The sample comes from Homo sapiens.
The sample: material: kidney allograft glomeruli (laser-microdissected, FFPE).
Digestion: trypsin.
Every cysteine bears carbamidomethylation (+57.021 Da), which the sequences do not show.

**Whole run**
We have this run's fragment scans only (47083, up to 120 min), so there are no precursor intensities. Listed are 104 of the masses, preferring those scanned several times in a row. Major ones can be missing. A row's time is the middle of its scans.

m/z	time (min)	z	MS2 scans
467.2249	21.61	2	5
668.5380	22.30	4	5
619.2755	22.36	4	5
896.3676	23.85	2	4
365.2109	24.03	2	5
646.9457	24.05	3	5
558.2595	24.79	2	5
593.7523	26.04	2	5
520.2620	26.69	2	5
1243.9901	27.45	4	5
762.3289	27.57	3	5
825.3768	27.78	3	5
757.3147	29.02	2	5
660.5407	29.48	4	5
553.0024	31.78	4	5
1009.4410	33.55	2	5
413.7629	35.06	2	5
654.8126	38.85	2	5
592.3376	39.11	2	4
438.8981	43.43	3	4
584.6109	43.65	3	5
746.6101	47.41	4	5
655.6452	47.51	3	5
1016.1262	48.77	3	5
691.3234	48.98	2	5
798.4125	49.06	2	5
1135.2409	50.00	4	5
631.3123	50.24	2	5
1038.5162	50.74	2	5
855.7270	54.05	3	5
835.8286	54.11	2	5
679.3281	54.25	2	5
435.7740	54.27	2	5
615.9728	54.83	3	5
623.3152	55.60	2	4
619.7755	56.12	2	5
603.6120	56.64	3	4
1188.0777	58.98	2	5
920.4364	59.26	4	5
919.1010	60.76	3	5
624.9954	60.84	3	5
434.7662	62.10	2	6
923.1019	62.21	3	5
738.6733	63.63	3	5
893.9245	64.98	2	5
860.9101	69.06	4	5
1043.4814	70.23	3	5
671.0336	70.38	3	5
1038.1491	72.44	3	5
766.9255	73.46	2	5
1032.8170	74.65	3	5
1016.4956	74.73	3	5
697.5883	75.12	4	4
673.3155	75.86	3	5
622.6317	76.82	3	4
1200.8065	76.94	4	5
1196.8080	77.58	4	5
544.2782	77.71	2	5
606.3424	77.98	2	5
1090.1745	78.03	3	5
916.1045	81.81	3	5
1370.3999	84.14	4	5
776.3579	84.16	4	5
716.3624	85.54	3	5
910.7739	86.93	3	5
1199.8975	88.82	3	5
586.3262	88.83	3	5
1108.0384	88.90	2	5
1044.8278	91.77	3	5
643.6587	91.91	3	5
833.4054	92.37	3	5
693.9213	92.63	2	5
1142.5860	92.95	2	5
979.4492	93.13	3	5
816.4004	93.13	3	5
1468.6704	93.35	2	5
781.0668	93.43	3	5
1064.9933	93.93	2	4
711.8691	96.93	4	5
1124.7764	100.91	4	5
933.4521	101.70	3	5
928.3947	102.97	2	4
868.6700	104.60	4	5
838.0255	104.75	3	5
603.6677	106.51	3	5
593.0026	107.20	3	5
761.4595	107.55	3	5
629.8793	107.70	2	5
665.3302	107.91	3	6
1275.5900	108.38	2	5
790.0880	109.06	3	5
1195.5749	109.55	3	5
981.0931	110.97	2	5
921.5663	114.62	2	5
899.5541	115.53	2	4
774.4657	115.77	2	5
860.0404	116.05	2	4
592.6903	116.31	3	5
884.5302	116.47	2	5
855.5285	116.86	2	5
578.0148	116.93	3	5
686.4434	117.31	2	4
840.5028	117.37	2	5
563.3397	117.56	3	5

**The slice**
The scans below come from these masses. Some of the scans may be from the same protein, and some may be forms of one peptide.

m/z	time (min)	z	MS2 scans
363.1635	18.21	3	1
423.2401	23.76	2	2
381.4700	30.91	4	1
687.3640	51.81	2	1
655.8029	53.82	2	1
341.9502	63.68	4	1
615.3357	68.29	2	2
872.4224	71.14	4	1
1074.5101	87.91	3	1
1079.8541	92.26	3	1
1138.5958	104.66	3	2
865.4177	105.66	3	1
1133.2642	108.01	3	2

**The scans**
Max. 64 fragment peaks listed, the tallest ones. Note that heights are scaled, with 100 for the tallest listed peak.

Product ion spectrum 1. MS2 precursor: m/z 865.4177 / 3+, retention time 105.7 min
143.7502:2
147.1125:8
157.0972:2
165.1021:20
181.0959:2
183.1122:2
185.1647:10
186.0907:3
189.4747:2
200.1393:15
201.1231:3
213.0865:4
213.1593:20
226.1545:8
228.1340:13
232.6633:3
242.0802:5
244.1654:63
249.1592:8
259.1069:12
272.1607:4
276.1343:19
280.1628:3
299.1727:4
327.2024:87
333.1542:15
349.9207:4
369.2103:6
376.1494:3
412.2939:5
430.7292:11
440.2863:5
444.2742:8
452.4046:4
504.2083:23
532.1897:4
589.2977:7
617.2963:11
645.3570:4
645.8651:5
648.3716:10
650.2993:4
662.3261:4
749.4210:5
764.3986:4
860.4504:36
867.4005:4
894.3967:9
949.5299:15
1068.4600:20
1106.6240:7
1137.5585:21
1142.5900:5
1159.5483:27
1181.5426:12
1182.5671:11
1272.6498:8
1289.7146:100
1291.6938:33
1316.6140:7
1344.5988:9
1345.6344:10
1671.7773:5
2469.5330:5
Leading candidate: FQGLDLNEELYLGGYPDYGAIPK and a sodium ion in place of a proton (+21.982 Da), position not fixed by the fragments
Assignment confidence: about even
Assignments: 244.1654 is y(2), 860.4504 is y(8), 504.2083 is internal PDYGA, 1137.5585 is y(11), 1068.4600 is b(9), 276.1343 is b(2), 333.1542 is b(3), 228.1340 is internal LGG, 259.1069 is b(2)-NH3, 1181.5426 is b(10), 617.2963 is internal PDYGAI, 430.7292 is y(8)++, 648.3716 is y(6), 1344.5988 is b(11), 226.1545 is y(2)-H2O, 147.1125 is y(1), 1316.6140 is a(11), 299.1727 is internal QGL, 376.1494 is internal YPD

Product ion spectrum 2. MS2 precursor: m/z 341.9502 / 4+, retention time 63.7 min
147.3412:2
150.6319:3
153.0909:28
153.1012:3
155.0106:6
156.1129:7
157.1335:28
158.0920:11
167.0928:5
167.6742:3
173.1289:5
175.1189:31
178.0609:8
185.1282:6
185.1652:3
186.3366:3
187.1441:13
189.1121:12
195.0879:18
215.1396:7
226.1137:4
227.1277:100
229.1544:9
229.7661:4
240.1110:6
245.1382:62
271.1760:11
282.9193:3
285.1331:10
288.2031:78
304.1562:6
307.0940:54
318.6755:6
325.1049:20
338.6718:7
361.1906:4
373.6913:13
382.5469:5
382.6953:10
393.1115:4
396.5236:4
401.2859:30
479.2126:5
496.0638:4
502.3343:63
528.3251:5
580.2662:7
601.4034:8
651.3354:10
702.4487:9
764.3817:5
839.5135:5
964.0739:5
Leading candidate: ALGHFHTVTLLR
Assignment confidence: almost certain
Assignments: 288.2031 is y(2), 502.3343 is y(4), 175.1189 is y(1), 401.2859 is y(3), 157.1335 is a(2), 373.6913 is b(7)-H2O++, 158.0920 is y(1)-NH3, 271.1760 is y(2)-NH3, 382.6953 is b(7)++, 702.4487 is y(6), 601.4034 is y(5), 185.1282 is b(2), 764.3817 is b(7), 479.2126 is internal GHFH, 839.5135 is y(7)

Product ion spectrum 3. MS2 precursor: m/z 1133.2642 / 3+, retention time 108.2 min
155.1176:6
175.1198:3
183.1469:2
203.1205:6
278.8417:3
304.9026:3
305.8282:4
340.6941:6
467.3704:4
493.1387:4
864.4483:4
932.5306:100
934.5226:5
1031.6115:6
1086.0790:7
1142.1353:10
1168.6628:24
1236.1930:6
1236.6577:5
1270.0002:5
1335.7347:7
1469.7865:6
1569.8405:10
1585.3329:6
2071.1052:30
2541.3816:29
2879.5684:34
Leading candidate: VMGSSGPLEASVLVTIEASGSSAVHVPAPGGAPPIR
Assignment confidence: highly likely
Assignments: 932.5306 is y(10), 2879.5684 is y(30), 2071.1052 is y(22), 1168.6628 is y(12), 1142.1353 is y(24)++, 1569.8405 is y(17), 1031.6115 is y(11), 203.1205 is a(2), 864.4483 is y(19)++, 175.1198 is y(1)

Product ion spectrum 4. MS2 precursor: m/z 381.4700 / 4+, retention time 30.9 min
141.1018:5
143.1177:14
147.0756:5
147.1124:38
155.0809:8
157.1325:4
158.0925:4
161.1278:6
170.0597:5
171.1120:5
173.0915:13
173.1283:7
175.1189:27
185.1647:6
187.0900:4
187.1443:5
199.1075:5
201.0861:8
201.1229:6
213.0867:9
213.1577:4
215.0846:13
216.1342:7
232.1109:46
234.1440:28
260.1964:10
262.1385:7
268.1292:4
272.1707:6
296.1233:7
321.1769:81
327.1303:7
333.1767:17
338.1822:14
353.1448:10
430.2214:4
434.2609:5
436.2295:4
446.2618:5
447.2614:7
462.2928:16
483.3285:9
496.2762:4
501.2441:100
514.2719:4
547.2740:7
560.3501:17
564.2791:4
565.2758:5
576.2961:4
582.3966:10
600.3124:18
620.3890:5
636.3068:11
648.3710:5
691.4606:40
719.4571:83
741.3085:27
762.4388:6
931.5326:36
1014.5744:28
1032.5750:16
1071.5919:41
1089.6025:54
Leading candidate: VLK[Methyl]QVHPDTGISSK
Assignment confidence: highly likely
Assignments: 719.4571 is b(6), 321.1769 is y(3), 1089.6025 is b(10), 1071.5919 is b(10)-H2O, 691.4606 is a(6), 147.1124 is y(1), 931.5326 is b(8), 1014.5744 is b(9)-H2O, 234.1440 is y(2), 1032.5750 is b(9), 143.1177 is internal GI-CO, 582.3966 is b(5), 483.3285 is b(4), 213.0867 is internal PD, 216.1342 is y(2)-H2O, 173.1283 is internal IS-CO, 201.1229 is internal IS, 185.1647 is a(2), 171.1120 is internal GI, 434.2609 is y(4), 213.1577 is b(2)

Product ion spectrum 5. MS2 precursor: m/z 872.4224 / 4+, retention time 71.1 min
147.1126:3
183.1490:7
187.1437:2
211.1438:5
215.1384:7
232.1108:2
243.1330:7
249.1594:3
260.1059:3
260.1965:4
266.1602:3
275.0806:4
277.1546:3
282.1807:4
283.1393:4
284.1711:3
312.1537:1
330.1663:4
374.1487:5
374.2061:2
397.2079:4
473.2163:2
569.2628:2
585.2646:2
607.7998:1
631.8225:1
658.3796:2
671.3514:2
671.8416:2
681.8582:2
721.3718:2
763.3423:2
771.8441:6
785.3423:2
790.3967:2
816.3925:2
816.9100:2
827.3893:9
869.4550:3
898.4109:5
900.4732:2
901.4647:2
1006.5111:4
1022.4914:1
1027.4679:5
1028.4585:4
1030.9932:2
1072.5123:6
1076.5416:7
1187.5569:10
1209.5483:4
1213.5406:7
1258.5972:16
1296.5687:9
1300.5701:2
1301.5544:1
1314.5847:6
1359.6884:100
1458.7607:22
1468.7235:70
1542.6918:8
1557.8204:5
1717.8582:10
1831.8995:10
Leading candidate: IESSSSHVAEGETLDLNCVVPGQAHAQVTWHK
Assignment confidence: almost certain
Assignments: 1359.6884 is y(12), 1458.7607 is y(13), 1831.8995 is y(16), 1717.8582 is y(15), 827.3893 is b(8), 1296.5687 is b(13)-H2O, 1542.6918 is b(15), 1213.5406 is b(12), 243.1330 is b(2), 215.1384 is a(2), 771.8441 is b(15)++, 1314.5847 is b(13), 1027.4679 is b(10), 374.1487 is internal NCV, 1557.8204 is y(14), 275.0806 is internal NC, 283.1393 is internal PGQ, 330.1663 is b(3), 1006.5111 is y(8), 284.1711 is y(2), 260.1059 is internal CV, 147.1126 is y(1), 869.4550 is y(7), 266.1602 is y(2)-H2O, 721.3718 is y(13)-NH3++, 232.1108 is internal CV-CO, 473.2163 is internal NCVV, 671.3514 is y(12)-H2O++, 671.8416 is y(12)-NH3++, 312.1537 is b(3)-H2O, 631.8225 is y(11)++

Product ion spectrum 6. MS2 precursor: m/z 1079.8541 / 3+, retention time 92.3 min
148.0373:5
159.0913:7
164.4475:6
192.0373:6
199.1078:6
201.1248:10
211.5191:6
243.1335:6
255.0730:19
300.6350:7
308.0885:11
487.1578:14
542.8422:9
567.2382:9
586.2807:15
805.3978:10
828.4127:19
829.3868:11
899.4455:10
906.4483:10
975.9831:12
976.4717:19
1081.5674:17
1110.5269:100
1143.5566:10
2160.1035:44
Leading candidate: IEPSSSQVAEGQTLDLNCVVPGQSHAQVTW
Assignment confidence: about even
Assignments: 1110.5269 is y(10), 828.4127 is b(8), 586.2807 is internal PSSSQV, 899.4455 is b(9), 159.0913 is Imm-W, 243.1335 is b(2)

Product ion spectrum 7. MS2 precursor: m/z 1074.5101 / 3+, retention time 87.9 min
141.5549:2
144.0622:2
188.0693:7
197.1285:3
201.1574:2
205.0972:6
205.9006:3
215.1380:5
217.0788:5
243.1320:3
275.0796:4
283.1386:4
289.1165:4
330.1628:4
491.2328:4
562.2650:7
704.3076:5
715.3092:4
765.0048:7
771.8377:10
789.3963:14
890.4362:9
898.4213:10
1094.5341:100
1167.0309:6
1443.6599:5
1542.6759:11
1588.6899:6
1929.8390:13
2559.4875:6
Relative to scan 5, this peptide measures about 265.15 Da lighter. Recurring here: scan 5's b(2), b(3), b(15) and b(15)++. Moved by the same mass: that scan's y(12) to 1094.5341 (y(10) here).
Leading candidate: IESSSSHVAEGETLDLNCVVPGQAHAQVTW
Assignment confidence: about even
Assignments: 1094.5341 is y(10), 1929.8390 is b(18), 1542.6759 is b(15), 771.8377 is b(15)++, 898.4213 is b(9), 205.0972 is y(1), 215.1380 is a(2), 217.0788 is internal ES, 330.1628 is b(3), 275.0796 is internal NC, 491.2328 is internal PGQAH, 283.1386 is internal PGQ, 197.1285 is internal VP, 243.1320 is b(2)

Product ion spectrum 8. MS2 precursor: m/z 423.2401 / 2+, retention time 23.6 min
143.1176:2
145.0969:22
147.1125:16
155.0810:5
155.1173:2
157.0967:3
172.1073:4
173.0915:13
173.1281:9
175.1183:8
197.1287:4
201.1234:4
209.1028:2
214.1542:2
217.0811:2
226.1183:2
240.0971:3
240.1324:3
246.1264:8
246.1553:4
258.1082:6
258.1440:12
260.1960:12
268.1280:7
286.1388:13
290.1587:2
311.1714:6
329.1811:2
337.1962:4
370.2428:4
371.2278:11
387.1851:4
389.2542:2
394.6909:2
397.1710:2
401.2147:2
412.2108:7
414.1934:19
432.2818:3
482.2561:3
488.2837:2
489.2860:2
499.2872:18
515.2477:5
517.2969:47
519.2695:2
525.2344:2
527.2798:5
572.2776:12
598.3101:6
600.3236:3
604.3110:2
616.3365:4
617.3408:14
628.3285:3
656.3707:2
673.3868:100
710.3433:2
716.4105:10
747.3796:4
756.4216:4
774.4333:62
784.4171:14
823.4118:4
Leading candidate: AKEVAEAK
Assignment confidence: more likely than not
Other contenders: EKIQEAK, less likely
Assignments, taking the likeliest candidate: 774.4333 is y(7), 517.2969 is y(5), 499.2872 is b(5), 147.1125 is y(1), 311.1714 is b(3)-H2O, 756.4216 is y(7)-H2O, 201.1234 is y(2)-NH3, 628.3285 is b(6), 482.2561 is b(5)-NH3, 329.1811 is b(3)

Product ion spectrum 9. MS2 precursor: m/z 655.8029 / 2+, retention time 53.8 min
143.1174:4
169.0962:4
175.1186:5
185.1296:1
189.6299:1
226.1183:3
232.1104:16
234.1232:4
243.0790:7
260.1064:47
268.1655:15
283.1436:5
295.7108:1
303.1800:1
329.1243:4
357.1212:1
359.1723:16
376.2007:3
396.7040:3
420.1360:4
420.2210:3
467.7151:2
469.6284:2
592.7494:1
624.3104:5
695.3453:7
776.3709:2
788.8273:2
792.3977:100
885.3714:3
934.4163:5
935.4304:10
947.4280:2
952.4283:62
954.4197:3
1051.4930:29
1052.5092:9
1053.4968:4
Leading candidate: VCVCPAGFTGSR
Assignment confidence: almost certain
Assignments: 792.3977 is y(8), 952.4283 is y(9), 260.1064 is b(2), 1051.4930 is y(10), 359.1723 is b(3), 232.1104 is a(2), 695.3453 is y(7), 934.4163 is y(9)-H2O, 175.1186 is y(1), 624.3104 is y(6), 329.1243 is internal CPA, 169.0962 is internal PA, 420.1360 is internal CVC, 226.1183 is internal PAG, 420.2210 is y(4), 396.7040 is y(8)++, 467.7151 is y(9)-H2O++

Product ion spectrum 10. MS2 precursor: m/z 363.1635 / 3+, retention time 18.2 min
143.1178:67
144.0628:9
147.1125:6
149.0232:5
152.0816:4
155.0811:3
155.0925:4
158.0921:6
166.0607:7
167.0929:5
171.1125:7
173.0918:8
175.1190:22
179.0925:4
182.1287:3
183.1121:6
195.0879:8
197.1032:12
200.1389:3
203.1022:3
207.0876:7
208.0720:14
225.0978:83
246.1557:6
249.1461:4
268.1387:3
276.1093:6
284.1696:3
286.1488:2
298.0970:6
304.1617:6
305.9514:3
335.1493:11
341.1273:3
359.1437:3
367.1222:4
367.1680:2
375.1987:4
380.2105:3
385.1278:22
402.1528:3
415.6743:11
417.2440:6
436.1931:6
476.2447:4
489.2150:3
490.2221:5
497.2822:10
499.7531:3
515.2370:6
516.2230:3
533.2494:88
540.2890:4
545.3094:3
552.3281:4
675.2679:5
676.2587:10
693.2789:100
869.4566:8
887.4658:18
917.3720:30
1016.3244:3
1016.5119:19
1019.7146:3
Leading candidate: GISHCPTCR
Assignment confidence: almost certain
Assignments: 693.2789 is y(5), 533.2494 is y(4), 225.0978 is internal SH, 143.1178 is a(2), 917.3720 is y(7), 175.1190 is y(1), 385.1278 is internal SHC, 197.1032 is internal SH-CO, 415.6743 is y(6)++, 335.1493 is y(2), 676.2587 is y(5)-NH3, 171.1125 is b(2), 207.0876 is internal SH-H2O, 158.0921 is y(1)-NH3, 515.2370 is y(4)-H2O, 298.0970 is internal HC, 436.1931 is y(3), 675.2679 is y(5)-H2O, 516.2230 is y(4)-NH3

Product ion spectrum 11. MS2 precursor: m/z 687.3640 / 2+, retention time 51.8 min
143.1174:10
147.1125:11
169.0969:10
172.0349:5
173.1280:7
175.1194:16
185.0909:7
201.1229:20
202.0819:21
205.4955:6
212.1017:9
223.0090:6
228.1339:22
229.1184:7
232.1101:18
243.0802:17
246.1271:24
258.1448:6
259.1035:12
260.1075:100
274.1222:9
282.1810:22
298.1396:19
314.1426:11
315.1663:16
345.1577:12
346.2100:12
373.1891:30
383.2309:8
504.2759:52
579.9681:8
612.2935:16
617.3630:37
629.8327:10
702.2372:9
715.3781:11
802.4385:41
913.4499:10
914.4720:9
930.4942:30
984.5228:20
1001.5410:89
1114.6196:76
Leading candidate: VCLAQNALGTAQK
Assignment confidence: almost certain
Assignments: 260.1075 is b(2), 1001.5410 is y(10), 1114.6196 is y(11), 504.2759 is y(5), 802.4385 is y(8), 617.3630 is y(6), 930.4942 is y(9), 373.1891 is b(3), 246.1271 is internal CL-CO, 984.5228 is y(10)-NH3, 232.1101 is a(2), 346.2100 is y(3), 345.1577 is internal CLA, 314.1426 is internal AQN, 147.1125 is y(1), 274.1222 is internal CL, 258.1448 is y(2)-NH3

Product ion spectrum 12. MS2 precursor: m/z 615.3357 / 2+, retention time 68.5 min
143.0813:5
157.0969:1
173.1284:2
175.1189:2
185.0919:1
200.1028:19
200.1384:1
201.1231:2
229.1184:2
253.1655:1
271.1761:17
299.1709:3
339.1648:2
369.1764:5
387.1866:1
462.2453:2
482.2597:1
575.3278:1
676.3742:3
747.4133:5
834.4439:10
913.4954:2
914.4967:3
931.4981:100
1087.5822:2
Leading candidate: AAGVPSATITWR
Assignment confidence: almost certain
Assignments: 931.4981 is y(8), 200.1028 is b(3), 271.1761 is a(4), 834.4439 is y(7), 143.0813 is b(2), 747.4133 is y(6), 676.3742 is y(5), 299.1709 is b(4), 462.2453 is y(3), 175.1189 is y(1), 913.4954 is y(8)-H2O, 1087.5822 is y(10), 185.0919 is internal PS, 157.0969 is internal GV, 575.3278 is y(4)

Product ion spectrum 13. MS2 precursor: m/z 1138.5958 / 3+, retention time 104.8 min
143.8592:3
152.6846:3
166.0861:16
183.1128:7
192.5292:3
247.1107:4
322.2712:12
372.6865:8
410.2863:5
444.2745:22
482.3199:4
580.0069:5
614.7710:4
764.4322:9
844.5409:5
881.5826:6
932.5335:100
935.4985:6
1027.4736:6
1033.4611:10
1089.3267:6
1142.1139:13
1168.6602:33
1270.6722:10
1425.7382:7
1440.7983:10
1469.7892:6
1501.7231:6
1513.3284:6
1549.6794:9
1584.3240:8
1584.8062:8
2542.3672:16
Relative to scan 3, the neutral mass is about 15.99 Da heavier. Shared peaks include scan 3's y(10), y(12) and y(24)++.
Leading candidate: VM[Oxidation]GSSGPLEASVLVTIEASGSSAVHVPAPGGAPPIR
Assignment confidence: about even
Assignments: 932.5335 is y(10), 1168.6602 is y(12), 1142.1139 is y(24)++, 1270.6722 is y(27)++, 764.4322 is y(8), 1584.3240 is y(34)++, 183.1128 is b(2)-CH4SO, 247.1107 is b(2)

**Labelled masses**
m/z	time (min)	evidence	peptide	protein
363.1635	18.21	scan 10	GISHCPTCR	HSPG2
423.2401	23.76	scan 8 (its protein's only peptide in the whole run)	AKEVAEAK (uncertain)	PRX, if the peptide is right (rests on one peptide)
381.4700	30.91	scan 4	VLK[Methyl]QVHPDTGISSK	H2BC21 (or a close relative)
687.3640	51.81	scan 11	VCLAQNALGTAQK	HSPG2
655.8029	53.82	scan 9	VCVCPAGFTGSR	HSPG2
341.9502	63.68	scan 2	ALGHFHTVTLLR	HSPG2
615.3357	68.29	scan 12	AAGVPSATITWR	HSPG2
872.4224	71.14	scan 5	IESSSSHVAEGETLDLNCVVPGQAHAQVTWHK	HSPG2
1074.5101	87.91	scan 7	IESSSSHVAEGETLDLNCVVPGQAHAQVTW (uncertain)	HSPG2, if the peptide is right
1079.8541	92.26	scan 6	IEPSSSQVAEGQTLDLNCVVPGQSHAQVTW (uncertain)	HSPG2, if the peptide is right
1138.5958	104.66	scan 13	VM[Oxidation]GSSGPLEASVLVTIEASGSSAVHVPAPGGAPPIR (uncertain)	HSPG2, if the peptide is right
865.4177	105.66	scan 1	FQGLDLNEELYLGGYPDYGAIPK with a sodium ion in place of a proton (+21.982 Da); the site is not settled (only a guess)	HSPG2, if the peptide is right
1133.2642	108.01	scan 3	VMGSSGPLEASVLVTIEASGSSAVHVPAPGGAPPIR	HSPG2

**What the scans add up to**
- Scans 2, 3, 5, 9, 10, 11 and 12: 7 peptides of Basement membrane-specific heparan sulfate proteoglycan core protein (HSPG2, P98160). These scans cover residues 1979-1990, 2731-2762, 2795-2830, 3184-3196, 3753-3764, 3841-3849 and 3868-3879 of its 4391 residues. Scans 1, 6, 7 and 13 may belong here too.